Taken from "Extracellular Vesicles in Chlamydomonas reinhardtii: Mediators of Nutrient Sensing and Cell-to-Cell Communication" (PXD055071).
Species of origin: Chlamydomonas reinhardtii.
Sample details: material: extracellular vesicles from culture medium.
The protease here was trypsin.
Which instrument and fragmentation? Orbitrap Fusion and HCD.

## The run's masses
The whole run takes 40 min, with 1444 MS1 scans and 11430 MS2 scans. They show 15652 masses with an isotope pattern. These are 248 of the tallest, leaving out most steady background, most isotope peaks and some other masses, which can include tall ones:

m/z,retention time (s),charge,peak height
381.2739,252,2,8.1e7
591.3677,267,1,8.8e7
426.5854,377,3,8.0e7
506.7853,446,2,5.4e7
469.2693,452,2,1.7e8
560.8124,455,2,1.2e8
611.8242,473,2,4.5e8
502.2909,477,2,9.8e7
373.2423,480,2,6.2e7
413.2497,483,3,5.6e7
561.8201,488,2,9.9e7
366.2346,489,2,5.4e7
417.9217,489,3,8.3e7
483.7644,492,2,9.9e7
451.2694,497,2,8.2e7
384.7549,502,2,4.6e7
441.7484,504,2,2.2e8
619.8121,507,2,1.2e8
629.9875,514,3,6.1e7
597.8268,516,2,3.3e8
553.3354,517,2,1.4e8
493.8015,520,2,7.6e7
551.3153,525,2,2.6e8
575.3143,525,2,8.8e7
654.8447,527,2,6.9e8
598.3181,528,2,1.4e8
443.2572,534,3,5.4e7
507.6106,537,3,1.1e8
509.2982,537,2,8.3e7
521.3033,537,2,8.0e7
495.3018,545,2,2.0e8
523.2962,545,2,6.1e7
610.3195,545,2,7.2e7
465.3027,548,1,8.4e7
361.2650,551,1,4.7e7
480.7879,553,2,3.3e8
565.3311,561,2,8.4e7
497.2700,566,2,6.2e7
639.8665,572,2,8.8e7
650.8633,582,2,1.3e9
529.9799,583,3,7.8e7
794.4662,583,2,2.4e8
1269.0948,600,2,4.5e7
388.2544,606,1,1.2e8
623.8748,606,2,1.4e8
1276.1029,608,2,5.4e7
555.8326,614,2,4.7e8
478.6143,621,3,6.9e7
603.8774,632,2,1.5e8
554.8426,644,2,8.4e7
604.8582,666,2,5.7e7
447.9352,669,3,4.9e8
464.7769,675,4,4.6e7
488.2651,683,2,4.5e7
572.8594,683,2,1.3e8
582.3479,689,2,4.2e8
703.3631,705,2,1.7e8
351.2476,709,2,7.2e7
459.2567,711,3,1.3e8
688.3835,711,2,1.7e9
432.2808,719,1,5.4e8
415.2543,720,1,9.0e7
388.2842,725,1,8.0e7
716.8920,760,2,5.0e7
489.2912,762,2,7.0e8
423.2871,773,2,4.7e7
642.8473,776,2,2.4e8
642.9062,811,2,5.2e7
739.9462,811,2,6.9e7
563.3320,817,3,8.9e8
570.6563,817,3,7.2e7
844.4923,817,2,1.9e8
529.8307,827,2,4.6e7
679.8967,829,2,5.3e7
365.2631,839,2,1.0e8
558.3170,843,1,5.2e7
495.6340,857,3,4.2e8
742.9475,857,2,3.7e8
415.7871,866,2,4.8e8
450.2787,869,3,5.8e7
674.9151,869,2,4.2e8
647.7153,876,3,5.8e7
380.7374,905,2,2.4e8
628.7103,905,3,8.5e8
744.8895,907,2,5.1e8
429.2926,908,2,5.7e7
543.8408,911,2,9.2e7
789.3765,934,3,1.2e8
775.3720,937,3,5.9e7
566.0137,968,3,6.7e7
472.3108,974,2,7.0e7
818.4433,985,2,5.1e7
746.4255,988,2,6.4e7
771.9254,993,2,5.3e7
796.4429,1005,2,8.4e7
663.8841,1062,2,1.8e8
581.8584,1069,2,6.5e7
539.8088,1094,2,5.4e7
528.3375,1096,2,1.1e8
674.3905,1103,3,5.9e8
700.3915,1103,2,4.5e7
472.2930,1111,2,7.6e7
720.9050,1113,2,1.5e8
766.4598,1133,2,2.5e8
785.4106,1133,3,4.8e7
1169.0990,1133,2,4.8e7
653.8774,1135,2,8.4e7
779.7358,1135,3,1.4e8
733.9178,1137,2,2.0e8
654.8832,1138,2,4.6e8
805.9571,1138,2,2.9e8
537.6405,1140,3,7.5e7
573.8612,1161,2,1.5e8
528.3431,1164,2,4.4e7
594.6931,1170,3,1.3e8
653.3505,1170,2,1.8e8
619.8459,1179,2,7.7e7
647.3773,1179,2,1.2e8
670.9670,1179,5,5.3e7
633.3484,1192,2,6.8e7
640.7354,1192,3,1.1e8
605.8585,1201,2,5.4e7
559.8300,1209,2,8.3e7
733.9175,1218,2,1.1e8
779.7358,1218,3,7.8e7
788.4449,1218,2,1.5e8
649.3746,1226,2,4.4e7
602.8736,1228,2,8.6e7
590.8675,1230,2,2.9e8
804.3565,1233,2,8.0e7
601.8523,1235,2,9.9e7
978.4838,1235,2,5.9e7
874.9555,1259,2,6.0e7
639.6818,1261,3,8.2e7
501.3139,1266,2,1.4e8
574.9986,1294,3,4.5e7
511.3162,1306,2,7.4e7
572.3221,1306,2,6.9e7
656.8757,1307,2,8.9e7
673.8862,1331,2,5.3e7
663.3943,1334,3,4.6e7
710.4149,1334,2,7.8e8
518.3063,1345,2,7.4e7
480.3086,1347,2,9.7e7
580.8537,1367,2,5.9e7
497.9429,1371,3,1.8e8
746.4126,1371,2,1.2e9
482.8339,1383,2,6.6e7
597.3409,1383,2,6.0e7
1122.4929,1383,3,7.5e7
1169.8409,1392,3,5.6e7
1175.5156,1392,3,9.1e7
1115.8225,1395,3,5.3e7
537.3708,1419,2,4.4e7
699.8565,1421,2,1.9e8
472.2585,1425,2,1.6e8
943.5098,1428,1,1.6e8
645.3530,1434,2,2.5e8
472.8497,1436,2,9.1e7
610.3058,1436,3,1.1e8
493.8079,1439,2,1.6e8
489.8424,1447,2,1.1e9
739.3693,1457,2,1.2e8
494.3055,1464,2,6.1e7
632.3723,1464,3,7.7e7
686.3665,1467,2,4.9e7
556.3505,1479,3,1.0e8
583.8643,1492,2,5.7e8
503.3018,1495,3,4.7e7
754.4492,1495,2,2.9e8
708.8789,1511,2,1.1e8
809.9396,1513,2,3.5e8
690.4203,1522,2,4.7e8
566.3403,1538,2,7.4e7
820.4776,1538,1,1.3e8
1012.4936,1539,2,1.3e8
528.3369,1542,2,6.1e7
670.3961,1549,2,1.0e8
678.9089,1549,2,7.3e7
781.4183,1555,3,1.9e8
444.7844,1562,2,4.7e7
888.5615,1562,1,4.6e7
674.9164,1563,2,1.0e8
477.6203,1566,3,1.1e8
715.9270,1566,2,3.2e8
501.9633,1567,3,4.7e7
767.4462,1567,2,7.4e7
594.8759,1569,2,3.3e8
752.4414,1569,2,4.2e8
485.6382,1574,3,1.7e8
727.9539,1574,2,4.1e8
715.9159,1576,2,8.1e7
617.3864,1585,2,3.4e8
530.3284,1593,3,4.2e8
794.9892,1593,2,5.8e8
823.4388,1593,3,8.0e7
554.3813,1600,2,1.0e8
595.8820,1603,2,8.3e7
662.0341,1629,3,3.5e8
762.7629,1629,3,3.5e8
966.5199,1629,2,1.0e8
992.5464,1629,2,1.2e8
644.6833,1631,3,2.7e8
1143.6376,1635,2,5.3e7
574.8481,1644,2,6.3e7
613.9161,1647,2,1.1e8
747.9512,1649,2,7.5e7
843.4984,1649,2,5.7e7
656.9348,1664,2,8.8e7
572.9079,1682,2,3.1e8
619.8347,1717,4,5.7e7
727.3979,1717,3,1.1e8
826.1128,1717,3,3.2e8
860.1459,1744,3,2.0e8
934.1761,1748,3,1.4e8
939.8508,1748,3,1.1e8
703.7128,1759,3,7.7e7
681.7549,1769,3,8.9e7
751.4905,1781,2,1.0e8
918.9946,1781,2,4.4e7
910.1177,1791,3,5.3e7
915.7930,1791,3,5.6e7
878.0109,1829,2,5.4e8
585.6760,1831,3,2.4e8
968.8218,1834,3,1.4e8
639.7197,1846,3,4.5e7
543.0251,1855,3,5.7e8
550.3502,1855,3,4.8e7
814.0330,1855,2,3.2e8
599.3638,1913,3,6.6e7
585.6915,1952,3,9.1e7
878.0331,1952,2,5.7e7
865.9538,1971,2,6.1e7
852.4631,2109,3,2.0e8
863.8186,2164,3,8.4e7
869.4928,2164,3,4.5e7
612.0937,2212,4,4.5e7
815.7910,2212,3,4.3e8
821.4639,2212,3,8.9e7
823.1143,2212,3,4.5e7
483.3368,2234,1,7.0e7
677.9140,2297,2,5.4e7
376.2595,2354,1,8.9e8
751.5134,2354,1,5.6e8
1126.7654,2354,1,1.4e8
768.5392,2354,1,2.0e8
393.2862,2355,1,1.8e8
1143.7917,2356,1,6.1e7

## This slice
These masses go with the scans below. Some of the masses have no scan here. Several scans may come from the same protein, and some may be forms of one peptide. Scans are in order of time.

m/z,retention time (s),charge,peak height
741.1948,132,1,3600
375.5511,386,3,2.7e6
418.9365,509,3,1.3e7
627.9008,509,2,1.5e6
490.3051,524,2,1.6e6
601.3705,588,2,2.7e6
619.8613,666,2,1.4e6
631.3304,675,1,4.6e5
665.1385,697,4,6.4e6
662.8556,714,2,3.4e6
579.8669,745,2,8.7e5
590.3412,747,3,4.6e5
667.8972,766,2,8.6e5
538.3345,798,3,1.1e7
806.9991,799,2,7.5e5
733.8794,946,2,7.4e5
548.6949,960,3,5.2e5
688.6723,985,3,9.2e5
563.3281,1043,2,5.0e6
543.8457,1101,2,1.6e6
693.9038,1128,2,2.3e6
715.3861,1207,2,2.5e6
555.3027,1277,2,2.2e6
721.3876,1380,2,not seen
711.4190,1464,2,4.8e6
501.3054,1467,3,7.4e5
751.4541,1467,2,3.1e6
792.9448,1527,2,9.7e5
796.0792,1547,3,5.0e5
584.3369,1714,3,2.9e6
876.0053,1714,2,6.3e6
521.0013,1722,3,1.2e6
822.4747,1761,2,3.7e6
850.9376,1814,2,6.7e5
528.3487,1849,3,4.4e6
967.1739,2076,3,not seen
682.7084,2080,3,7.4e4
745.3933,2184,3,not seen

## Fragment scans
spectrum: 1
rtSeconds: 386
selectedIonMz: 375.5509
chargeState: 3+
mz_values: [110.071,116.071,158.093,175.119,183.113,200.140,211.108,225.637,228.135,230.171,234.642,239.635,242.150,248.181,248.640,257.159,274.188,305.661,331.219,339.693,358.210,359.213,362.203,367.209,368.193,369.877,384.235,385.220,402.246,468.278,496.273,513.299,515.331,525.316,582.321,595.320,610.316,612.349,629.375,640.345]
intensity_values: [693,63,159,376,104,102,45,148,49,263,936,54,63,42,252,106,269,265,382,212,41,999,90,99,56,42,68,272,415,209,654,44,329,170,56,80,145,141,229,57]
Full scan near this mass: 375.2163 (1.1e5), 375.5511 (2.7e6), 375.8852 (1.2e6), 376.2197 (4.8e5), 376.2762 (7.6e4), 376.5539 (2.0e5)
Putative IDs:
  (+229.16)-EHNLQVR: confident, 99%
Protein: UDP-glucuronate decarboxylase (CHLRE_03g169400v5, A8IEW6)
Peaks accounted for: 359.213 = b1; 110.071 = imm(H); 496.273 = b2; 402.246 = y3; 331.219 = a1; 175.119 = y1; 515.331 = y4; 385.220 = y3-NH3; 274.188 = y2; 305.661 = b3 2+; 230.171 = tag ion; 248.640 = b2 2+; 629.375 = y5; 468.278 = a2; 158.093 = y1-NH3; 610.316 = b3; 612.349 = y5-NH3; 257.159 = y2-NH3; 200.140 = internal NL-CO; 362.203 = b4 2+; 384.235 = y3-H2O; 242.150 = internal LQ; 582.321 = a3; 239.635 = b2-H2O 2+; 228.135 = internal NL; 369.877 = p-NH3 3+

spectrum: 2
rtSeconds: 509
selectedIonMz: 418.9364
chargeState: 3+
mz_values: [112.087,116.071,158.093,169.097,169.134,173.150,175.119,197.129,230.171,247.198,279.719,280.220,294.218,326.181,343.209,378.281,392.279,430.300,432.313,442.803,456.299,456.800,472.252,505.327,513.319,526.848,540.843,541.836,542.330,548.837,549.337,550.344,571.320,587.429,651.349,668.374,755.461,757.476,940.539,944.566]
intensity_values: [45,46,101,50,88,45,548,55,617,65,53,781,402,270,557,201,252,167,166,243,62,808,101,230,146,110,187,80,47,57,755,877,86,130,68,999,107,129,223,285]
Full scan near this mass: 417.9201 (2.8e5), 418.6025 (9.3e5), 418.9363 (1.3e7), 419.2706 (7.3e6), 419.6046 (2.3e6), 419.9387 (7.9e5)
Putative IDs:
  (+229.16)-K(+229.16)PVEPAR: confident, 99%
Protein: cGMP-dependent protein kinase (CPKG1, Q695H0)
Peaks accounted for: 668.374 = y6; 456.800 = b4 2+; 230.171 = tag ion; 343.209 = y3; 175.119 = y1; 294.218 = b1 2+; 326.181 = y3-NH3; 392.279 = b3 2+; 505.327 = b5 2+; 540.843 = b6 2+; 587.429 = b1; 472.252 = y4; 158.093 = y1-NH3; 169.134 = internal PV-CO; 571.320 = y5; 651.349 = y6-NH3; 197.129 = internal PV; 169.097 = internal PA; 112.087 = imm(R-NH3)

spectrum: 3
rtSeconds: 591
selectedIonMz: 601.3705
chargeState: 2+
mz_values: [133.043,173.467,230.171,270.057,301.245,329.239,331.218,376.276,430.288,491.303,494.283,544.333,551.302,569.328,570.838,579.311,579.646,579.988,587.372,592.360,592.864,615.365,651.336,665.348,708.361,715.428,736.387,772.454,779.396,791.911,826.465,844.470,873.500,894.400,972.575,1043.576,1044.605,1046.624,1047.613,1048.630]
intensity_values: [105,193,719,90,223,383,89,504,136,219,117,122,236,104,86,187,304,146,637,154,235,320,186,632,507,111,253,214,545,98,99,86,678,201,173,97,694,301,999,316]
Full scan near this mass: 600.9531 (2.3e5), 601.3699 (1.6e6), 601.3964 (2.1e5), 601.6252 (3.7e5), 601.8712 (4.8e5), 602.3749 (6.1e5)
Putative IDs:
  (+229.16)-VTGGAPNK(+229.16): confident, 99%
Protein: Uncharacterized protein (CHLRE_14g617900v5, A8HNX3)
Peaks accounted for: 230.171 = tag ion; 873.500 = y7; 587.372 = y3; 376.276 = y1; 329.239 = b1; 615.365 = b5; 301.245 = a1; 772.454 = y6; 592.360 = p-H2O 2+; 430.288 = b2; 544.333 = b4; 715.428 = y5; 826.465 = b7
Further peaks fit a co-eluting peptide: (+229.16)-TYGNAC(+57.02)QAGC(+57.02)DK(+229.16), 3+, precursor 601.63. Ions: 491.303 = y2; 494.283 = b2; 551.302 = b3; 651.336 = y3; 665.348 = b4; 708.361 = y4; 736.387 = b5; 779.396 = y5

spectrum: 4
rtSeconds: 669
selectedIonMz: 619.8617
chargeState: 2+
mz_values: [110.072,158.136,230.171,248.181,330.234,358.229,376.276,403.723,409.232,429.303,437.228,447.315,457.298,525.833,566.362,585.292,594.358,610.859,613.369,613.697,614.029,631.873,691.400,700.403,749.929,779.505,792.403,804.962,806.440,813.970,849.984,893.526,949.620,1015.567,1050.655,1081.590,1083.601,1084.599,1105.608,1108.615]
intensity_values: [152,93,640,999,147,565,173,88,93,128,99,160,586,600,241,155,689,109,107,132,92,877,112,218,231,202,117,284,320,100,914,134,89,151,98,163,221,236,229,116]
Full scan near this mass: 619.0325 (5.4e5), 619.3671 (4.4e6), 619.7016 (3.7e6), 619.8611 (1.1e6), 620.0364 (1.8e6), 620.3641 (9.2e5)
Putative IDs:
  (+229.16)-TGSYAPGK(+229.16): unlikely, 30%
Protein: Apple domain-containing protein (CHLRE_12g510350v5, A0A2K3D2L0), if the peptide is right
Peaks accounted for: 230.171 = tag ion; 806.440 = b6; 376.276 = y1; 610.859 = p-H2O 2+

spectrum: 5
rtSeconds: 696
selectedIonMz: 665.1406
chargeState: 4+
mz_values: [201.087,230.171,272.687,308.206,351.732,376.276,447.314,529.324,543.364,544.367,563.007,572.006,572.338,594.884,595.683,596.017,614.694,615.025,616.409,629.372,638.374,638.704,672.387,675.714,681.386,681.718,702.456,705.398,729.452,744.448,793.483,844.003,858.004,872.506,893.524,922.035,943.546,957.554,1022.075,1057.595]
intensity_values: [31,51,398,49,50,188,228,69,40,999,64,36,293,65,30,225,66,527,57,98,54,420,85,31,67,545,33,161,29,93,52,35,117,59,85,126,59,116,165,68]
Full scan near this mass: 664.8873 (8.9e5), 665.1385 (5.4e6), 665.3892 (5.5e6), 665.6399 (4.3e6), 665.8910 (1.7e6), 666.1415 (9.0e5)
Putative IDs:
  (+229.16)-K(+229.16)DEK(+229.16)PATQEAGAEAPAK(+229.16): confident, 99%
Protein: a variant or close relative of Histone H2B.3 (P54346)
Peaks accounted for: 544.367 = y3; 681.718 = b13 3+; 615.025 = b11 3+; 638.704 = b12 3+; 272.687 = y3 2+; 572.338 = b9 3+; 447.314 = y2; 596.017 = b10 3+; 376.276 = y1; 1022.075 = b13 2+; 705.398 = b14 3+; 922.035 = b11 2+; 858.004 = b9 2+; 957.554 = b12 2+; 744.448 = y5; 893.524 = b10 2+; 529.324 = b8 3+; 1057.595 = b14 2+; 594.884 = b4 2+; 872.506 = y7; 943.546 = y8; 793.483 = b8 2+; 230.171 = tag ion; 351.732 = b2 2+; 308.206 = y4 2+; 702.456 = b2; 201.087 = internal EA; 729.452 = b7 2+

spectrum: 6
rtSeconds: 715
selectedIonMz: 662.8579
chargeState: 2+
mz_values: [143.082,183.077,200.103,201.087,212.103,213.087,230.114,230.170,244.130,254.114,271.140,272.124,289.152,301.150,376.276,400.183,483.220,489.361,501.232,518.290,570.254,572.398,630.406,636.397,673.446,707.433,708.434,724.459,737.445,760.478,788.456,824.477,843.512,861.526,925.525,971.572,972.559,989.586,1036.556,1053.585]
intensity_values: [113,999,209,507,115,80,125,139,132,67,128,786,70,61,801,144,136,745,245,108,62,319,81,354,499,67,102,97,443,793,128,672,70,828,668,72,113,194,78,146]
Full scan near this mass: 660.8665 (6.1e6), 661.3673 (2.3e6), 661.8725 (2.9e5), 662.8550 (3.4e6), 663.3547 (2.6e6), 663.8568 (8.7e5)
Putative IDs:
  (+42.01)-SAAQTSTM(+15.99)LK(+229.16): probable, 90%
Protein: Flagellar-associated protein (CHLRE_02g095110v5, A8JEJ6)
Peaks accounted for: 183.077 = b2-H2O; 861.526 = y6-CH4SO; 376.276 = y1; 760.478 = y5-CH4SO; 272.124 = b3; 489.361 = y2; 824.477 = y5; 925.525 = y6; 201.087 = b2; 673.446 = y4-CH4SO; 737.445 = y4; 636.397 = y3; 572.398 = y3-CH4SO; 501.232 = b5; 200.103 = internal AQ; 989.586 = y7-CH4SO; 1053.585 = y7; 400.183 = b4; 230.170 = tag ion; 483.220 = b5-H2O; 244.130 = a3; 271.140 = internal AAQ; 230.114 = internal QT; 212.103 = internal QT-H2O; 143.082 = internal AA; 518.290 = y7-H2O 2+; 1036.556 = y7-NH3; 254.114 = b3-H2O; 570.254 = b6-H2O; 301.150 = internal AQT

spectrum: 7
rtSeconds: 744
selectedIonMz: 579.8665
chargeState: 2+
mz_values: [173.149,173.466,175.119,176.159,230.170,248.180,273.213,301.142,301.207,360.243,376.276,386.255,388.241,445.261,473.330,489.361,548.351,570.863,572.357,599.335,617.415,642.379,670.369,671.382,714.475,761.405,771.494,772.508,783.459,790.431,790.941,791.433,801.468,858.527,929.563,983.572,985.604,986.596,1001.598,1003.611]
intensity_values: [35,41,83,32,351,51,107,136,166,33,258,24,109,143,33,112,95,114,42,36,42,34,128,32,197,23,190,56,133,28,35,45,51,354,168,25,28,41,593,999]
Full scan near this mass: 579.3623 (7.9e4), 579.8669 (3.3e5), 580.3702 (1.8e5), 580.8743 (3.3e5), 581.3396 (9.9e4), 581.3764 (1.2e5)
Putative IDs:
  (+229.16)-ASGPGALK(+229.16): confident, 99%
Protein: TmcB/TmcC TPR repeats domain-containing protein (CHLRE_01g004157v5, A0A2K3E4W9)
Peaks accounted for: 858.527 = y7; 230.170 = tag ion; 376.276 = y1; 714.475 = y5; 771.494 = y6; 301.207 = b1; 445.261 = b3; 783.459 = b7; 670.369 = b6; 570.863 = p-H2O 2+; 489.361 = y2; 388.241 = b2; 273.213 = a1; 617.415 = y4; 599.335 = b5; 642.379 = a6; 360.243 = a2; 386.255 = y6 2+

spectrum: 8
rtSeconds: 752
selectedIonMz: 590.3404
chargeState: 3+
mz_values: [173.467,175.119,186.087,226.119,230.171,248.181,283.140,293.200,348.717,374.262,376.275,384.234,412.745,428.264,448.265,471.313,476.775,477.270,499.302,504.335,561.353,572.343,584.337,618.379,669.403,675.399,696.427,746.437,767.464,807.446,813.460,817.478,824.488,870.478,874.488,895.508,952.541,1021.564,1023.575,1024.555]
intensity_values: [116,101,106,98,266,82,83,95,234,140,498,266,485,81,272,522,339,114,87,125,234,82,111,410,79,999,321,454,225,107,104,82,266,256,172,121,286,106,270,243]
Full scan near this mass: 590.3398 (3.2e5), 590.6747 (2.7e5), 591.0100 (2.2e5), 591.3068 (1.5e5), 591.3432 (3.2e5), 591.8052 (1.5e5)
Putative IDs:
  (+229.16)-LQPQAGAGAAGGGQK(+229.16): confident, 99%
Protein: Amidase domain-containing protein (CHLRE_02g103350v5, A0A2K3E2G1)
Peaks accounted for: 675.399 = y5; 471.313 = b2; 376.275 = y1; 746.437 = y6; 618.379 = y4; 696.427 = b4; 952.541 = b8; 1023.575 = b9; 230.171 = tag ion; 824.488 = b6; 561.353 = y3; 767.464 = b5; 874.488 = y8; 504.335 = y2; 895.508 = b7; 584.337 = p-H2O 3+; 807.446 = b6-NH3; 186.087 = internal GQ; 226.119 = internal QP; 817.478 = y7

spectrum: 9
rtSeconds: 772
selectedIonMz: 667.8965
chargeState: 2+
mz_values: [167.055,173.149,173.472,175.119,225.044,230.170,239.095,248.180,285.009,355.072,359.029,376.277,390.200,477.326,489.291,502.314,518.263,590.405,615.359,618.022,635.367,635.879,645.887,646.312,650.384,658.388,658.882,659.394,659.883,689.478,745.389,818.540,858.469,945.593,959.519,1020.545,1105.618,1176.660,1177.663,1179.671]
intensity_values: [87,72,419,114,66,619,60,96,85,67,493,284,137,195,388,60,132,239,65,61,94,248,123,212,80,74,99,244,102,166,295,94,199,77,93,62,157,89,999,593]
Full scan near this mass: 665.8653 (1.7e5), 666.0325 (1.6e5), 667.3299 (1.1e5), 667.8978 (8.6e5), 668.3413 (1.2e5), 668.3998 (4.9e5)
Putative IDs:
  (+229.16)-C(+57.02)QQVITK(+229.16): confident, 99%
Protein: Coatomer subunit gamma (CHLRE_06g310750v5, A0A2K3DRN1)
Peaks accounted for: 230.170 = tag ion; 745.389 = b4; 376.277 = y1; 659.394 = p-NH3 2+; 590.405 = y3; 646.312 = b3; 858.469 = b5; 477.326 = y2; 689.478 = y4; 390.200 = b1; 518.263 = b2; 658.882 = p-H2O 2+; 959.519 = b6; 945.593 = y6

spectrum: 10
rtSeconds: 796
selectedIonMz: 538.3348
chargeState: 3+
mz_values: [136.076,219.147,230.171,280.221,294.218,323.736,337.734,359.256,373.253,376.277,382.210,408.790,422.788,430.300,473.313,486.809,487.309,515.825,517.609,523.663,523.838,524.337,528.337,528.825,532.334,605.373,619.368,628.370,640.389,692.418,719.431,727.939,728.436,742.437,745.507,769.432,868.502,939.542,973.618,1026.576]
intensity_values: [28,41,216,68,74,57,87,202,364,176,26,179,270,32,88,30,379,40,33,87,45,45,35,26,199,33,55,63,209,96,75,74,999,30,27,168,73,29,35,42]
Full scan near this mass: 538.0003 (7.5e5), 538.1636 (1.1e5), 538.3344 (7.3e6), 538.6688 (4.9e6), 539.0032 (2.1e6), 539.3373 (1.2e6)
Putative IDs:
  (+229.16)-K(+229.16)SAVETYK(+229.16): confident, 99%
Protein: Histone H2B.3 (P54346) (or a close relative)
Peaks accounted for: 487.309 = b5 2+; 373.253 = b3 2+; 422.788 = b4 2+; 230.171 = tag ion; 640.389 = y3; 359.256 = y1-NH3; 532.334 = p-H2O 3+; 376.277 = y1; 769.432 = y4; 337.734 = b2 2+; 294.218 = b1 2+; 868.502 = y5; 619.368 = b7 2+; 1026.576 = y7; 973.618 = b5; 939.542 = y6; 136.076 = imm(Y); 745.507 = b3; 528.825 = b6-H2O 2+

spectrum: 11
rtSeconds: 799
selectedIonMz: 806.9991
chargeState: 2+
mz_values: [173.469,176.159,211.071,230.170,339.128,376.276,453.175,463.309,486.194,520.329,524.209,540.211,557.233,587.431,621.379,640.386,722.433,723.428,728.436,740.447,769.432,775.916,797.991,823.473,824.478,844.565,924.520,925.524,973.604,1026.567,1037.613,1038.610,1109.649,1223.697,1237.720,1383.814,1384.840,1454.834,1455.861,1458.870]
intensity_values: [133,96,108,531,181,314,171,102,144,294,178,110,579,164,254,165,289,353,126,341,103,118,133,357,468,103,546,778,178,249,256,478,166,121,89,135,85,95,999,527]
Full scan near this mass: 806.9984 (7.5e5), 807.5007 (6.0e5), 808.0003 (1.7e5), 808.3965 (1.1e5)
Same neutral mass as scan 10, in a different charge state and at about the same time. Shared peaks include that scan's b5, y1, y3, y4 and y7.
Putative IDs:
  (+229.16)-K(+229.16)SAVETYK(+229.16): probable, 90%
Protein: Histone H2B.3 (P54346) (or a close relative)
Peaks accounted for: 230.170 = tag ion; 376.276 = y1; 1026.567 = y7; 973.604 = b5; 640.386 = y3; 587.431 = b1; 797.991 = p-H2O 2+; 769.432 = y4; 844.565 = b4; 1237.720 = b7

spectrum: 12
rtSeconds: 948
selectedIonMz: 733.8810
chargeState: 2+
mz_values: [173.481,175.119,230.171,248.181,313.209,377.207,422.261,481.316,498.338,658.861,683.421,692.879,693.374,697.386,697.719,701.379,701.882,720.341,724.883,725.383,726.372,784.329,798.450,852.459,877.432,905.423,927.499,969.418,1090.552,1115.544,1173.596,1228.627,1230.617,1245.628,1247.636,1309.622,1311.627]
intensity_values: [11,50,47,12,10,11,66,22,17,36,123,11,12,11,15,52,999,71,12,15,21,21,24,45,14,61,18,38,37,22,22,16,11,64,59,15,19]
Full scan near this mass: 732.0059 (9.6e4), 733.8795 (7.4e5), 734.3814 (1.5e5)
Putative IDs:
  (+229.16)-M(+15.99)YEDGQPLIR: confident, 99%
Protein: cGMP-dependent protein kinase (CPKG1, Q695H0)
Peaks accounted for: 701.882 = p-CH4SO 2+; 683.421 = y6; 720.341 = b4-CH4SO; 905.423 = b6-CH4SO; 175.119 = y1; 230.171 = tag ion; 969.418 = b6; 1090.552 = y9; 798.450 = y7; 481.316 = y4-NH3; 784.329 = b4; 927.499 = y8; 498.338 = y4; 725.383 = p-H2O 2+ isotope; 724.883 = p-H2O 2+; 377.207 = b1

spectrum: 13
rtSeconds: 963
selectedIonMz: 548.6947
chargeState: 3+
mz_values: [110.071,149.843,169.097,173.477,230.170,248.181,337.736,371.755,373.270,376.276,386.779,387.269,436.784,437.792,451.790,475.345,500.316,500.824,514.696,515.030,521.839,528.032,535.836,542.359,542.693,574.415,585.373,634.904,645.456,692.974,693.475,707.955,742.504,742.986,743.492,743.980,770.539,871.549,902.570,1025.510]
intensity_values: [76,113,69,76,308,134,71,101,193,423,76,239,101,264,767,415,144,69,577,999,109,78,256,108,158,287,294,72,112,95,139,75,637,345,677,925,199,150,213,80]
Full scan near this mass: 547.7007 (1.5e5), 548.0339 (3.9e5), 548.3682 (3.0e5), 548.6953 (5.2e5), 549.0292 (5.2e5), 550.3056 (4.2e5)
Putative IDs:
  (+229.16)-K(+229.16)SVEPAVVK(+229.16): confident, 99%
Protein: cGMP-dependent protein kinase (CPKG1, Q695H0)
Peaks accounted for: 451.790 = b4 2+; 742.504 = y5; 376.276 = y1; 475.345 = y2; 230.170 = tag ion; 585.373 = b7 2+; 574.415 = y3; 535.836 = b6 2+; 387.269 = b3 2+; 902.570 = b4; 542.693 = p-H2O 3+; 871.549 = y6; 500.316 = b5 2+; 645.456 = y4; 371.755 = y5 2+; 634.904 = b8 2+; 337.736 = b2 2+; 169.097 = internal PA

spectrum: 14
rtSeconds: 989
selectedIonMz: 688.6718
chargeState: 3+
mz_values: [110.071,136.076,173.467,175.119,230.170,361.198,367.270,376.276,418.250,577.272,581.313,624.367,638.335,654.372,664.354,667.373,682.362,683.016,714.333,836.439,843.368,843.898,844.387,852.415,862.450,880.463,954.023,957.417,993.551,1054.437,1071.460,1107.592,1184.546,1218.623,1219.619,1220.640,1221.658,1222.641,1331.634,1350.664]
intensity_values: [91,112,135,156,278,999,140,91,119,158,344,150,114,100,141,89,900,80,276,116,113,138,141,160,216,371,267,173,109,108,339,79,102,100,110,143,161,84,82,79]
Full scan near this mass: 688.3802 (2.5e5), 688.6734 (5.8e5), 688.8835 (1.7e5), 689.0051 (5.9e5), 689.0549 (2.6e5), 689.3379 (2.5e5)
Putative IDs:
  (+229.16)-STYTPTLNNEHTDWR: confident, 99%
Protein: Nudix hydrolase domain-containing protein (CHLRE_12g551800v5, A0A2K3D649)
Peaks accounted for: 361.198 = y2; 682.362 = b4; 880.463 = b6; 581.313 = b3; 1071.460 = y8; 230.170 = tag ion; 714.333 = y5; 862.450 = b6-H2O; 957.417 = y7; 852.415 = b13 2+; 577.272 = y4; 175.119 = y1; 664.354 = b4-H2O; 843.898 = b13-NH3 2+; 418.250 = b2; 843.368 = y6; 136.076 = imm(Y); 993.551 = b7; 1054.437 = y8-NH3; 1184.546 = y9; 110.071 = imm(H); 1350.664 = b10; 1107.592 = b8

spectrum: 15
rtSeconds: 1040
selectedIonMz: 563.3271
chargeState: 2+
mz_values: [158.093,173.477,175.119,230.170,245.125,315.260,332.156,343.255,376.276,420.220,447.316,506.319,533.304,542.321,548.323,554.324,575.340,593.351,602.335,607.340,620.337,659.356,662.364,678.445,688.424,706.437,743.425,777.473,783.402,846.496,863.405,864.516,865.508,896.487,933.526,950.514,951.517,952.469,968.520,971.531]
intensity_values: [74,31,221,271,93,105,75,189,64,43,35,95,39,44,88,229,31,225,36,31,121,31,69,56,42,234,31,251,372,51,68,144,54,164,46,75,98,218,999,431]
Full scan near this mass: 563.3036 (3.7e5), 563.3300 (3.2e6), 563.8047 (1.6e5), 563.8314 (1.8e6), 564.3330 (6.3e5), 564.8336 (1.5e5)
Putative IDs:
  (+229.16)-LYSIASSR: confident, 99%
Protein: Ferredoxin--NADP reductase, chloroplastic (PETH, P53991)
Peaks accounted for: 783.402 = y7; 230.170 = tag ion; 777.473 = b5; 706.437 = b4; 554.324 = p-H2O 2+; 593.351 = b3; 175.119 = y1; 343.255 = b1; 620.337 = y6; 315.260 = a1; 506.319 = b2; 245.125 = y2-NH3; 332.156 = y3-NH3; 158.093 = y1-NH3; 678.445 = a4; 846.496 = b6-H2O; 933.526 = b7-H2O; 420.220 = y4; 688.424 = b4-H2O; 533.304 = y5; 575.340 = b3-H2O

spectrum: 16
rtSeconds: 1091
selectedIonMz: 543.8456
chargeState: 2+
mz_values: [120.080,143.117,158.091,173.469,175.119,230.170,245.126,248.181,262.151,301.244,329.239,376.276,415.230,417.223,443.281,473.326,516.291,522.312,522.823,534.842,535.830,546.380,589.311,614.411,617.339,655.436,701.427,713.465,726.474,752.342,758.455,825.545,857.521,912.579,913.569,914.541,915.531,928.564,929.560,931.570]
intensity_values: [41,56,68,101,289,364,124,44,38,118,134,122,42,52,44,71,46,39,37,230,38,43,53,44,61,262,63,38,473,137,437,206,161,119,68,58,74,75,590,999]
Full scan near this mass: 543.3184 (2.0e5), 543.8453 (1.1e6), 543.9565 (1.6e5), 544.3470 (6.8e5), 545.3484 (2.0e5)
Putative IDs:
  (+229.16)-VGGVLAVSR: confident, 99%
Protein: protein-serine/threonine phosphatase (CHLRE_12g529150v5, A0A2K3D4N8)
Peaks accounted for: 726.474 = b6; 758.455 = y8; 230.170 = tag ion; 175.119 = y1; 655.436 = b5; 534.842 = p-H2O 2+; 825.545 = b7; 329.239 = b1; 245.126 = y2-NH3; 912.579 = b8; 301.244 = a1; 158.091 = y1-NH3; 701.427 = y7; 443.281 = b3; 415.230 = y4-NH3; 262.151 = y2

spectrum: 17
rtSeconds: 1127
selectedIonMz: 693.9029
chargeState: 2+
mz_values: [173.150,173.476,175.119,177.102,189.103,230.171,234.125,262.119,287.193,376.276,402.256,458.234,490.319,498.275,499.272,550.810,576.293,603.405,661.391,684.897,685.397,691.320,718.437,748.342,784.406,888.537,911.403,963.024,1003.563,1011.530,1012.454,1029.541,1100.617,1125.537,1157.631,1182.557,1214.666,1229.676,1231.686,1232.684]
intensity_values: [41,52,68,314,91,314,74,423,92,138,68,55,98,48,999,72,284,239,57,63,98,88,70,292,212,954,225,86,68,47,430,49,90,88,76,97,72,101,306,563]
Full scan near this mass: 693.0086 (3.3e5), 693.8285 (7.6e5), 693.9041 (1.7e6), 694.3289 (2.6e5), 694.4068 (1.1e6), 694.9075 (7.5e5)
Putative IDs:
  (+229.16)-GPN(+0.98)GLDLNK(+229.16): confident, 99%
Protein: Photosystem II CP43 reaction center protein (psbC, P10898)
Peaks accounted for: 499.272 = b3; 888.537 = y6; 230.171 = tag ion; 603.405 = y3; 784.406 = b6; 376.276 = y1; 685.397 = p-NH3 2+; 490.319 = y2; 287.193 = b1; 1100.617 = y8; 550.810 = y8 2+; 718.437 = y4; 1003.563 = y7; 684.897 = p-H2O 2+; 1011.530 = b8

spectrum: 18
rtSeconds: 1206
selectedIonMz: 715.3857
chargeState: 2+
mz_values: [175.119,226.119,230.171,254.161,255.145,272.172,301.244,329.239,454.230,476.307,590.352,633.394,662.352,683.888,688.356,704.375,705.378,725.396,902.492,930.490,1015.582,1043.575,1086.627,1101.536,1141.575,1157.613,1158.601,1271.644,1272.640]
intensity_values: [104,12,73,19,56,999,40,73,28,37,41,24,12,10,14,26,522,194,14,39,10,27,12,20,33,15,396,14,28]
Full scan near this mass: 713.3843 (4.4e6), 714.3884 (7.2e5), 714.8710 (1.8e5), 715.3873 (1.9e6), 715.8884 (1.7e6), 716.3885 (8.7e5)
Putative IDs:
  (+229.16)-VFNDPQIDPR: confident, 99%
Protein: Coatomer subunit gamma (CHLRE_06g310750v5, A0A2K3DRN1)
Peaks accounted for: 272.172 = y2; 705.378 = b4; 1158.601 = b8; 725.396 = y6; 175.119 = y1; 329.239 = b1; 230.171 = tag ion; 255.145 = y2-NH3; 590.352 = b3; 301.244 = a1; 930.490 = b6; 476.307 = b2; 1141.575 = b8-NH3; 454.230 = internal DPQI; 1043.575 = b7; 1101.536 = y9; 254.161 = y2-H2O; 902.492 = a6; 688.356 = b4-NH3; 226.119 = internal PQ; 1015.582 = a7

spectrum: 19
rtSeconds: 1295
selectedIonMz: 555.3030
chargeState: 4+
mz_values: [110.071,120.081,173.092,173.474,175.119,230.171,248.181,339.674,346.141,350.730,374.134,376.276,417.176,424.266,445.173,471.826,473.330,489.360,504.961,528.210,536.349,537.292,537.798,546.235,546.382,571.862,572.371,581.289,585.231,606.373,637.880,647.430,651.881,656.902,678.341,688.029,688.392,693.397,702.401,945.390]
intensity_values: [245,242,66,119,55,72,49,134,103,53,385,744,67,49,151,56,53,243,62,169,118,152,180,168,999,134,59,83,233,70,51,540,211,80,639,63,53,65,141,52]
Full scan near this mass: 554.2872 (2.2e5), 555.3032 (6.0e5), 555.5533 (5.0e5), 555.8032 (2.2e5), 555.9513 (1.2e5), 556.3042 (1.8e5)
Putative IDs:
  (+229.16)-K(+229.16)ILEEAC(+57.02)THPFC(+57.02)VR: confident, 99%
Protein: cGMP-dependent protein kinase (CPKG1, Q695H0)
Peaks accounted for: 678.341 = y5; 110.071 = imm(H); 120.081 = imm(F); 651.881 = b7 2+; 702.401 = b8 2+; 571.862 = b6 2+; 339.674 = y5 2+; 536.349 = b5 2+; 581.289 = y4; 230.171 = tag ion; 693.397 = b8-H2O 2+; 471.826 = b4 2+; 175.119 = y1

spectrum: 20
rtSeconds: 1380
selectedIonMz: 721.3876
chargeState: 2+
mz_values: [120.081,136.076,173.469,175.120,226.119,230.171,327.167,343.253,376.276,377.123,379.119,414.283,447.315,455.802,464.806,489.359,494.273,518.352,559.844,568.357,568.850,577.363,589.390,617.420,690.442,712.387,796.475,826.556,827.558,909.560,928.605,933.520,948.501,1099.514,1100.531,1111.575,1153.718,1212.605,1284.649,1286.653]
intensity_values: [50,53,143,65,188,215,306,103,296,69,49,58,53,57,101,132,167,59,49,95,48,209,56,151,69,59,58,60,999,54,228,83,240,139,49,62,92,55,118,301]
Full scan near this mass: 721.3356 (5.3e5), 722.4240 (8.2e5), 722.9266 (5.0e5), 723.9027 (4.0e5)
Putative IDs:
  (+229.16)-LGATGFGDYVGR: probable, 90%
Protein: Nucleotide-diphospho-sugar transferase domain-containing protein (CHLRE_04g230634v5, A0A2K3DUW7)
Peaks accounted for: 948.501 = b8; 230.171 = tag ion; 494.273 = y4; 1099.514 = y11; 343.253 = b1; 175.120 = y1; 1111.575 = b9; 712.387 = p-H2O 2+; 136.076 = imm(Y); 120.081 = imm(F)

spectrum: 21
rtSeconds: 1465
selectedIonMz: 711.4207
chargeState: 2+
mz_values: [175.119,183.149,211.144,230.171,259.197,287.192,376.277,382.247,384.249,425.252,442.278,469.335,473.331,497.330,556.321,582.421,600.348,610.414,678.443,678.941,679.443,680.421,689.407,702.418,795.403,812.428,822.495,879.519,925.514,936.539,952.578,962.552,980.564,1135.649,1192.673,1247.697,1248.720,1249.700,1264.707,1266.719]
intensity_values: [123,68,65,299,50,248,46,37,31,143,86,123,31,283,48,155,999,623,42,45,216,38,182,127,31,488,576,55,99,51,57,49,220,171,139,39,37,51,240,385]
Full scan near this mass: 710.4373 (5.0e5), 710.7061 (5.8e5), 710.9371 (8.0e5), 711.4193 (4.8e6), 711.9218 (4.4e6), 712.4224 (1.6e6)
Putative IDs:
  (+229.16)-GPLLPDGTPLGR: confident, 99%
Protein: TmcB/TmcC TPR repeats domain-containing protein (CHLRE_01g004157v5, A0A2K3E4W9)
Peaks accounted for: 600.348 = y6; 610.414 = b4; 822.495 = b6; 812.428 = y8; 230.171 = tag ion; 497.330 = b3; 287.192 = b1; 980.564 = b8; 1135.649 = y11; 582.421 = a4; 425.252 = y4-NH3; 702.418 = p-H2O 2+; 175.119 = y1; 469.335 = a3; 925.514 = y9; 442.278 = y4; 183.149 = internal PL-CO; 211.144 = internal PL; 879.519 = b7; 259.197 = a1; 962.552 = b8-H2O; 795.403 = y8-NH3; 384.249 = b2

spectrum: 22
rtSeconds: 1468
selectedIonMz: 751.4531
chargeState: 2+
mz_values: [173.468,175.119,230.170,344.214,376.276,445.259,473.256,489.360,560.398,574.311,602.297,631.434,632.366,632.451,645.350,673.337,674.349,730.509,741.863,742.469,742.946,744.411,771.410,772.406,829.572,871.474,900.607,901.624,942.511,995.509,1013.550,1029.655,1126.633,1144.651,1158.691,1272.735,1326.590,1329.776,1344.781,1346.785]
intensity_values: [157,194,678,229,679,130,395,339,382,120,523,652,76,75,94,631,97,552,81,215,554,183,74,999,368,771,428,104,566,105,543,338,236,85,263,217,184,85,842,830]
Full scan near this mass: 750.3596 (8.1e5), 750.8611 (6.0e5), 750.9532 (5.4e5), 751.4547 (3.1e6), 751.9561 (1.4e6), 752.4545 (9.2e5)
Putative IDs:
  (+229.16)-NEEAVVAALK(+229.16): confident, 99%
Protein: cGMP-dependent protein kinase (CPKG1, Q695H0)
Peaks accounted for: 772.406 = b5; 871.474 = b6; 376.276 = y1; 230.170 = tag ion; 631.434 = y4; 673.337 = b4; 942.511 = b7; 742.946 = p-NH3 2+; 730.509 = y5; 1013.550 = b8; 602.297 = b3; 900.607 = y7; 473.256 = b2; 560.398 = y3; 829.572 = y6; 489.360 = y2; 1029.655 = y8; 1158.691 = y9; 1126.633 = b9; 344.214 = b1; 744.411 = a5; 445.259 = a2

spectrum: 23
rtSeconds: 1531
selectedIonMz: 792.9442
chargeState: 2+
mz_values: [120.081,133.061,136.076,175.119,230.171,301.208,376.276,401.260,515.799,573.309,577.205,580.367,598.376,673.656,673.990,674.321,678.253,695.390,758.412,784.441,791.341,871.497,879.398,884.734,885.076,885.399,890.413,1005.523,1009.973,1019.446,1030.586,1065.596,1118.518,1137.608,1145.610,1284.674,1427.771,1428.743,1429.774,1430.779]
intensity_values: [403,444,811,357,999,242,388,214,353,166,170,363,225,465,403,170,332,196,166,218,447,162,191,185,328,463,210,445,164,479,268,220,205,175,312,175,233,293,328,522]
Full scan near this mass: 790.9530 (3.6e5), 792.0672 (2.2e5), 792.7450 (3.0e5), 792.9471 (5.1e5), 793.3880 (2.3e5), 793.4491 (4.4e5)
Putative IDs:
  (+229.16)-AFGGQSLDFGK(+229.16): confident, 99%
Protein: Succinate dehydrogenase [ubiquinone] flavoprotein subunit, mitochondrial (CHLRE_14g619133v5, A8HP06)
Peaks accounted for: 230.171 = tag ion; 1005.523 = b8; 120.081 = imm(F); 376.276 = y1; 580.367 = y3; 301.208 = b1; 784.441 = p-NH3 2+; 695.390 = y4; 1137.608 = y9; 1284.674 = y10

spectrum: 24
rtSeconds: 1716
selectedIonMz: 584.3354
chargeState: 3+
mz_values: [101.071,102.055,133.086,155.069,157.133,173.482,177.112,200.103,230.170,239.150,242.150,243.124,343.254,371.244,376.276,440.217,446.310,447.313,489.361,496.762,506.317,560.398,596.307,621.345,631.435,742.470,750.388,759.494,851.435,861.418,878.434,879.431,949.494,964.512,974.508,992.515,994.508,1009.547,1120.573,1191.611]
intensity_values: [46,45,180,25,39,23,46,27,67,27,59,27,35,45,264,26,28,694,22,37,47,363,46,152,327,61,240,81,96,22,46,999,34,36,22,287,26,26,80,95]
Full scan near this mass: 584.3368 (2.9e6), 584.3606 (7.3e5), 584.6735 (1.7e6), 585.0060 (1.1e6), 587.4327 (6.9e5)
Putative IDs:
  (+229.16)-LYDEELQAIAK(+229.16): probable, 90%
Protein: Ferredoxin--NADP reductase, chloroplastic (PETH, P53991)
Peaks accounted for: 879.431 = b5; 447.313 = y2; 560.398 = y3; 631.435 = y4; 992.515 = b6; 376.276 = y1; 750.388 = b4; 621.345 = b3; 851.435 = a5; 1191.611 = b8; 759.494 = y5; 1120.573 = b7; 230.170 = tag ion; 742.470 = y5-NH3; 242.150 = internal LQ; 506.317 = b2; 101.071 = imm(Q); 102.055 = imm(E); 343.254 = b1; 200.103 = internal QA; 974.508 = b6-H2O; 861.418 = b5-H2O

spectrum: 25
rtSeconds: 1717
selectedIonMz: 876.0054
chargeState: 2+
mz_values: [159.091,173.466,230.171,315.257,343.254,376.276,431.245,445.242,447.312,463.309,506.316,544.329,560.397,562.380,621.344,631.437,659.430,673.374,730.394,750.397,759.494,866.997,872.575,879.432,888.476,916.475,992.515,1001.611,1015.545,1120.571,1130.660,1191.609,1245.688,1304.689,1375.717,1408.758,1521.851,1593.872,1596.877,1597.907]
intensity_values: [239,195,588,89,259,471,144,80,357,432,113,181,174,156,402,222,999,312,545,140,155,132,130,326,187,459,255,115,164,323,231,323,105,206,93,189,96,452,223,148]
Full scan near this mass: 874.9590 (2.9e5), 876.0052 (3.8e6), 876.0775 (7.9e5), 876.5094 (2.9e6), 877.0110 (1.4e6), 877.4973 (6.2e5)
Same neutral mass as scan 24, at another charge and at about the same time. Recurring here: scan 24's b6, b7, b8, y1, y2, y3, y4 and y5.
Putative IDs:
  (+229.16)-LYDEELQAIAK(+229.16): confident, 99%
Protein: Ferredoxin--NADP reductase, chloroplastic (PETH, P53991)
Peaks accounted for: 230.171 = tag ion; 376.276 = y1; 621.344 = b3; 447.312 = y2; 879.432 = b5; 1191.609 = b8; 1120.571 = b7; 343.254 = b1; 992.515 = b6; 1130.660 = y8; 631.437 = y4; 1304.689 = b9; 1408.758 = y10; 560.397 = y3; 759.494 = y5; 866.997 = p-H2O 2+; 872.575 = y6; 1001.611 = y7; 506.316 = b2; 1245.688 = y9; 1375.717 = b10; 315.257 = a1

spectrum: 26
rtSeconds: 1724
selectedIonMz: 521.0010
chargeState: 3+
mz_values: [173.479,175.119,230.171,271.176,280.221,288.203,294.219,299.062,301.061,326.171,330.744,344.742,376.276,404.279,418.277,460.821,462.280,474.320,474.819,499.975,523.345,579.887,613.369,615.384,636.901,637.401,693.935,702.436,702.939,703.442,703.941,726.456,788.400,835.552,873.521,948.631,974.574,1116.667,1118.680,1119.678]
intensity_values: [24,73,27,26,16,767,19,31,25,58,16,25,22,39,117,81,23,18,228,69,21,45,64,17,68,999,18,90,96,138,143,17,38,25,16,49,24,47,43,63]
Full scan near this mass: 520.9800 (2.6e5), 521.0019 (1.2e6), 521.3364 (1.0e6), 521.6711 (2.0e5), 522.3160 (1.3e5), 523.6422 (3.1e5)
Putative IDs:
  (+229.16)-K(+229.16)TFLPLDLR: confident, 99%
Protein: Uncharacterized protein (CHLRE_14g617900v5, A8HNX3)
Peaks accounted for: 637.401 = b7 2+; 288.203 = y2; 474.819 = b4 2+; 418.277 = b3 2+; 175.119 = y1; 613.369 = y5; 326.171 = internal PLD; 948.631 = b4; 579.887 = b6 2+; 230.171 = tag ion; 271.176 = y2-NH3; 835.552 = b3; 344.742 = b2 2+; 974.574 = y8; 523.345 = b5 2+; 294.219 = b1 2+; 726.456 = y6; 873.521 = y7

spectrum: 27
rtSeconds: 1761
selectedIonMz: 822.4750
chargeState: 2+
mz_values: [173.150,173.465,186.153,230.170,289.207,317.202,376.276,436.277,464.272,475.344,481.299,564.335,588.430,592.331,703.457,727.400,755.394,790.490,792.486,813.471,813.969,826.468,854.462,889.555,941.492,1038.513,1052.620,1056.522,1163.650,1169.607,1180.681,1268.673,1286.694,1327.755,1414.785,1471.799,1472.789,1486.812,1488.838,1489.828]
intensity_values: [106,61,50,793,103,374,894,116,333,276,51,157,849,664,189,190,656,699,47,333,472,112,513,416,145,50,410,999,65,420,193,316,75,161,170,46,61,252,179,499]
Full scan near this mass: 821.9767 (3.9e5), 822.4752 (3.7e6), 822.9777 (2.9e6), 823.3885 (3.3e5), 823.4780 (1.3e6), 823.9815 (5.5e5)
Putative IDs:
  (+229.16)-SFQYVSDLVK(+229.16): confident, 99%
Protein: UDP-glucuronate decarboxylase (CHLRE_03g169400v5, A8IEW6)
Peaks accounted for: 1056.522 = b7; 376.276 = y1; 588.430 = y3; 230.170 = tag ion; 790.490 = y5; 592.331 = b3; 755.394 = b4; 854.462 = b5; 813.969 = p-NH3 2+; 1169.607 = b8; 889.555 = y6; 1052.620 = y7; 317.202 = b1; 464.272 = b2; 813.471 = p-H2O 2+; 1268.673 = b9; 475.344 = y2; 1180.681 = y8; 727.400 = a4; 703.457 = y4; 1327.755 = y9; 564.335 = a3; 941.492 = b6; 436.277 = a2; 826.468 = a5; 289.207 = a1; 1163.650 = y8-NH3; 1038.513 = b7-H2O

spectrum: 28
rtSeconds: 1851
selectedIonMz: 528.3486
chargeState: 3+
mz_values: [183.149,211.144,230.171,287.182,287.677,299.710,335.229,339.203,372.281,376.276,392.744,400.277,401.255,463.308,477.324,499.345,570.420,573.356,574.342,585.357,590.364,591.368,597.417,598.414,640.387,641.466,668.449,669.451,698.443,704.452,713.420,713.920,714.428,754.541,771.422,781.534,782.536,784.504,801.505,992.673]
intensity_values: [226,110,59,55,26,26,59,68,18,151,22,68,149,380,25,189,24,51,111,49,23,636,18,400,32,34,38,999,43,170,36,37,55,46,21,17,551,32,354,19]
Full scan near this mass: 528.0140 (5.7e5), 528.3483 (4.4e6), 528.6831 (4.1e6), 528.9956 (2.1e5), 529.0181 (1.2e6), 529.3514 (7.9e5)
Putative IDs: none found

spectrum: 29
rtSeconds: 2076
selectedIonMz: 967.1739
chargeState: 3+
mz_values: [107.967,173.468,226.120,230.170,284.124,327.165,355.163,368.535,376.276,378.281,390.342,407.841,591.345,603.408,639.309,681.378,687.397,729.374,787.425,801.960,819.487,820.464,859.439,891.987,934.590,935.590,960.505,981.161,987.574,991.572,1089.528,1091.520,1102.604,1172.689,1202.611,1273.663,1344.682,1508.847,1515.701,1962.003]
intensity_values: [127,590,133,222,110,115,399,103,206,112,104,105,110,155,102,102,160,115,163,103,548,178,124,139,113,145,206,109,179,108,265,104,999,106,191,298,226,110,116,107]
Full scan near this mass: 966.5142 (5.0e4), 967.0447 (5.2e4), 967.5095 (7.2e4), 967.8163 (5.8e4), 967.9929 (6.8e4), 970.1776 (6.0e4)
Putative IDs:
  (+229.16)-LLFSEPADPQEVAALETGDLVYHR: probable, 90%
Protein: Peptidase M11 gametolysin domain-containing protein (CHLRE_02g078950v5, A0A2K3E0F8)
Peaks accounted for: 1102.604 = b8; 819.487 = b5; 355.163 = internal PQE; 1273.663 = y11; 1089.528 = y9; 1344.682 = y12; 230.170 = tag ion; 960.505 = y8; 1202.611 = y10; 987.574 = b7; 687.397 = y5; 603.408 = b3; 226.120 = internal PQ; 859.439 = y7; 284.124 = internal PAD

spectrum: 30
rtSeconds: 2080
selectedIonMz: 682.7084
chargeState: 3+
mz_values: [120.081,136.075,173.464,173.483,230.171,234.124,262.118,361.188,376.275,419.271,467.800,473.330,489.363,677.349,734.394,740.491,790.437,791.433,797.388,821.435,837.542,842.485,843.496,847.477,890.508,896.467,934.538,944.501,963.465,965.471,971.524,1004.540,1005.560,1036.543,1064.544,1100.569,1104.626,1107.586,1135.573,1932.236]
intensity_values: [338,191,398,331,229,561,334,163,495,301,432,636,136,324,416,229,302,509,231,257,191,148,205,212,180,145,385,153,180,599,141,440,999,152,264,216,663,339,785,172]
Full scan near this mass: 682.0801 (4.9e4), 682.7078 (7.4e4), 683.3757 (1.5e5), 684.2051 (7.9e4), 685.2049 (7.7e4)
Putative IDs:
  (+229.16)-LLAADEEEVLGGAVGAFR: probable, 90%
Protein: Uncharacterized protein (CHLRE_06g300550v5, A0A2K3DQY7)
Peaks accounted for: 734.394 = y8; 120.081 = imm(F); 230.171 = tag ion; 1100.569 = b8; 847.477 = y9; 842.485 = b6; 971.524 = b7

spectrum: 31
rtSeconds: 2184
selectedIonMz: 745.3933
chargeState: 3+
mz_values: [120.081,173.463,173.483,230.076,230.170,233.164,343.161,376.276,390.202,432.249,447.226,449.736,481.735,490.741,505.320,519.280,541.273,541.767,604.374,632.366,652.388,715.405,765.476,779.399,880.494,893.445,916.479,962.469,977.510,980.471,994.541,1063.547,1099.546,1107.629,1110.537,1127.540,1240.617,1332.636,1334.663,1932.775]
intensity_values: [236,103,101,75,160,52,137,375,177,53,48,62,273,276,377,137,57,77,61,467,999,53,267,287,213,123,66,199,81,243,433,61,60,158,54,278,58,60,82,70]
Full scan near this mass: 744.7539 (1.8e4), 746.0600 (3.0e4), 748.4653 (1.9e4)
Putative IDs:
  (+229.16)-AMSIM(+15.99)NSFINDIFEK(+229.16): confident, 99%
Protein: Histone H2B.3 (P54346) (or a close relative)
Peaks accounted for: 652.388 = y3; 632.366 = b4; 994.541 = y6; 505.320 = y2; 376.276 = y1; 779.399 = b5; 1127.540 = b8; 765.476 = y4; 980.471 = b7; 120.081 = imm(F); 880.494 = y5; 962.469 = b7-H2O; 390.202 = internal IFE; 230.170 = tag ion; 1107.629 = y7; 519.280 = b3; 343.161 = internal IND; 893.445 = b6; 977.510 = y6-NH3; 230.076 = internal ND; 916.479 = b7-CH4SO; 1063.547 = b8-CH4SO; 1099.546 = a8; 1240.617 = b9; 715.405 = b5-CH4SO; 432.249 = b2

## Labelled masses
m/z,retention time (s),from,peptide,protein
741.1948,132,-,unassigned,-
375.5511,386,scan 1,(+229.16)-EHNLQVR,UDP-glucuronate decarboxylase (A8IEW6)
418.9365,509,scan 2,(+229.16)-K(+229.16)PVEPAR,CPKG1
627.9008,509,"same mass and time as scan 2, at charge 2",(+229.16)-K(+229.16)PVEPAR,CPKG1
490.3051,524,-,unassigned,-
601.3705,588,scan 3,(+229.16)-VTGGAPNK(+229.16),Uncharacterized protein (A8HNX3)
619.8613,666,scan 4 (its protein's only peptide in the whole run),(+229.16)-TGSYAPGK(+229.16) (only a guess),"Apple domain-containing protein (A0A2K3D2L0), if the peptide is right (rests on one peptide)"
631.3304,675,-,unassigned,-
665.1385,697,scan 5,(+229.16)-K(+229.16)DEK(+229.16)PATQEAGAEAPAK(+229.16),a variant or close relative of Histone H2B.3 (P54346)
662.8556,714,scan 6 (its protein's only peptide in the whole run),(+42.01)-SAAQTSTM(+15.99)LK(+229.16),Flagellar-associated protein (A8JEJ6) (rests on one peptide)
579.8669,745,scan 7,(+229.16)-ASGPGALK(+229.16),TmcB/TmcC TPR repeats domain-containing protein (A0A2K3E4W9)
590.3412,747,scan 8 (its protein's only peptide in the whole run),(+229.16)-LQPQAGAGAAGGGQK(+229.16),Amidase domain-containing protein (A0A2K3E2G1) (rests on one peptide)
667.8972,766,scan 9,(+229.16)-C(+57.02)QQVITK(+229.16),Coatomer subunit gamma (A0A2K3DRN1)
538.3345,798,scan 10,(+229.16)-K(+229.16)SAVETYK(+229.16),Histone H2B.3 (P54346) (or a close relative)
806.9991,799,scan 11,(+229.16)-K(+229.16)SAVETYK(+229.16),Histone H2B.3 (P54346) (or a close relative)
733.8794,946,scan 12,(+229.16)-M(+15.99)YEDGQPLIR,CPKG1
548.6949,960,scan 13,(+229.16)-K(+229.16)SVEPAVVK(+229.16),CPKG1
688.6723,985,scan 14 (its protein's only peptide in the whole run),(+229.16)-STYTPTLNNEHTDWR,Nudix hydrolase domain-containing protein (A0A2K3D649) (rests on one peptide)
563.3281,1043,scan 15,(+229.16)-LYSIASSR,PETH
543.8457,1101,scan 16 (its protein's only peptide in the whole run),(+229.16)-VGGVLAVSR,protein-serine/threonine phosphatase (A0A2K3D4N8) (rests on one peptide)
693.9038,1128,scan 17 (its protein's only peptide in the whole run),(+229.16)-GPN(+0.98)GLDLNK(+229.16),psbC (rests on one peptide)
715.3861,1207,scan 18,(+229.16)-VFNDPQIDPR,Coatomer subunit gamma (A0A2K3DRN1)
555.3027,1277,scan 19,(+229.16)-K(+229.16)ILEEAC(+57.02)THPFC(+57.02)VR,CPKG1
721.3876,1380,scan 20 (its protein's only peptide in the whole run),(+229.16)-LGATGFGDYVGR,Nucleotide-diphospho-sugar transferase domain-containing protein (A0A2K3DUW7) (rests on one peptide)
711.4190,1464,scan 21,(+229.16)-GPLLPDGTPLGR,TmcB/TmcC TPR repeats domain-containing protein (A0A2K3E4W9)
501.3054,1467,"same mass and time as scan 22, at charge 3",(+229.16)-NEEAVVAALK(+229.16),CPKG1
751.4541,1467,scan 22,(+229.16)-NEEAVVAALK(+229.16),CPKG1
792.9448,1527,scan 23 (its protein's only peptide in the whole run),(+229.16)-AFGGQSLDFGK(+229.16),"Succinate dehydrogenase [ubiquinone] flavoprotein subunit, mitochondrial (A8HP06) (rests on one peptide)"
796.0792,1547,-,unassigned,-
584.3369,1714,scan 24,(+229.16)-LYDEELQAIAK(+229.16),PETH
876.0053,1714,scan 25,(+229.16)-LYDEELQAIAK(+229.16),PETH
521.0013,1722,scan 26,(+229.16)-K(+229.16)TFLPLDLR,Uncharacterized protein (A8HNX3)
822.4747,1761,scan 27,(+229.16)-SFQYVSDLVK(+229.16),UDP-glucuronate decarboxylase (A8IEW6)
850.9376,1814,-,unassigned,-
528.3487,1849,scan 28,unassigned,-
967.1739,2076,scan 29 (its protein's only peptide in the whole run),(+229.16)-LLFSEPADPQEVAALETGDLVYHR,Peptidase M11 gametolysin domain-containing protein (A0A2K3E0F8) (rests on one peptide)
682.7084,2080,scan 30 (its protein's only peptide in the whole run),(+229.16)-LLAADEEEVLGGAVGAFR,Uncharacterized protein (A0A2K3DQY7) (rests on one peptide)
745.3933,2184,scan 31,(+229.16)-AMSIM(+15.99)NSFINDIFEK(+229.16),Histone H2B.3 (P54346) (or a close relative)

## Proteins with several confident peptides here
- Scans 1 and 27: 2 peptides of UDP-glucuronate decarboxylase (CHLRE_03g169400v5, A8IEW6). These scans cover residues 178-184 and 228-237 of its 328 residues.
- Scans 2, 12, 13, 19 and 22: 5 peptides of cGMP-dependent protein kinase (CPKG1, Q695H0). These scans cover residues 23-38, 322-331, 541-550 and 753-766 of its 1027 residues.
- Scans 3 and 26: 2 peptides of Uncharacterized protein (CHLRE_14g617900v5, A8HNX3). These scans cover residues 36-43 and 83-91 of its 130 residues.
- Scans 5, 10, 11 and 31: 3 peptides of Histone H2B.3 (P54346) or of its close relatives.
- Scans 7 and 21: 2 peptides of TmcB/TmcC TPR repeats domain-containing protein (CHLRE_01g004157v5, A0A2K3E4W9). These scans cover residues 613-624 and 1670-1677 of its 2562 residues.
- Scans 9 and 18: 2 peptides of Coatomer subunit gamma (CHLRE_06g310750v5, A0A2K3DRN1). These scans cover residues 45-54 and 56-62 of its 899 residues.
- Scans 15, 24 and 25: 2 peptides of Ferredoxin--NADP reductase, chloroplastic (PETH, P53991). These scans cover residues 131-138 and 252-262 of its 354 residues.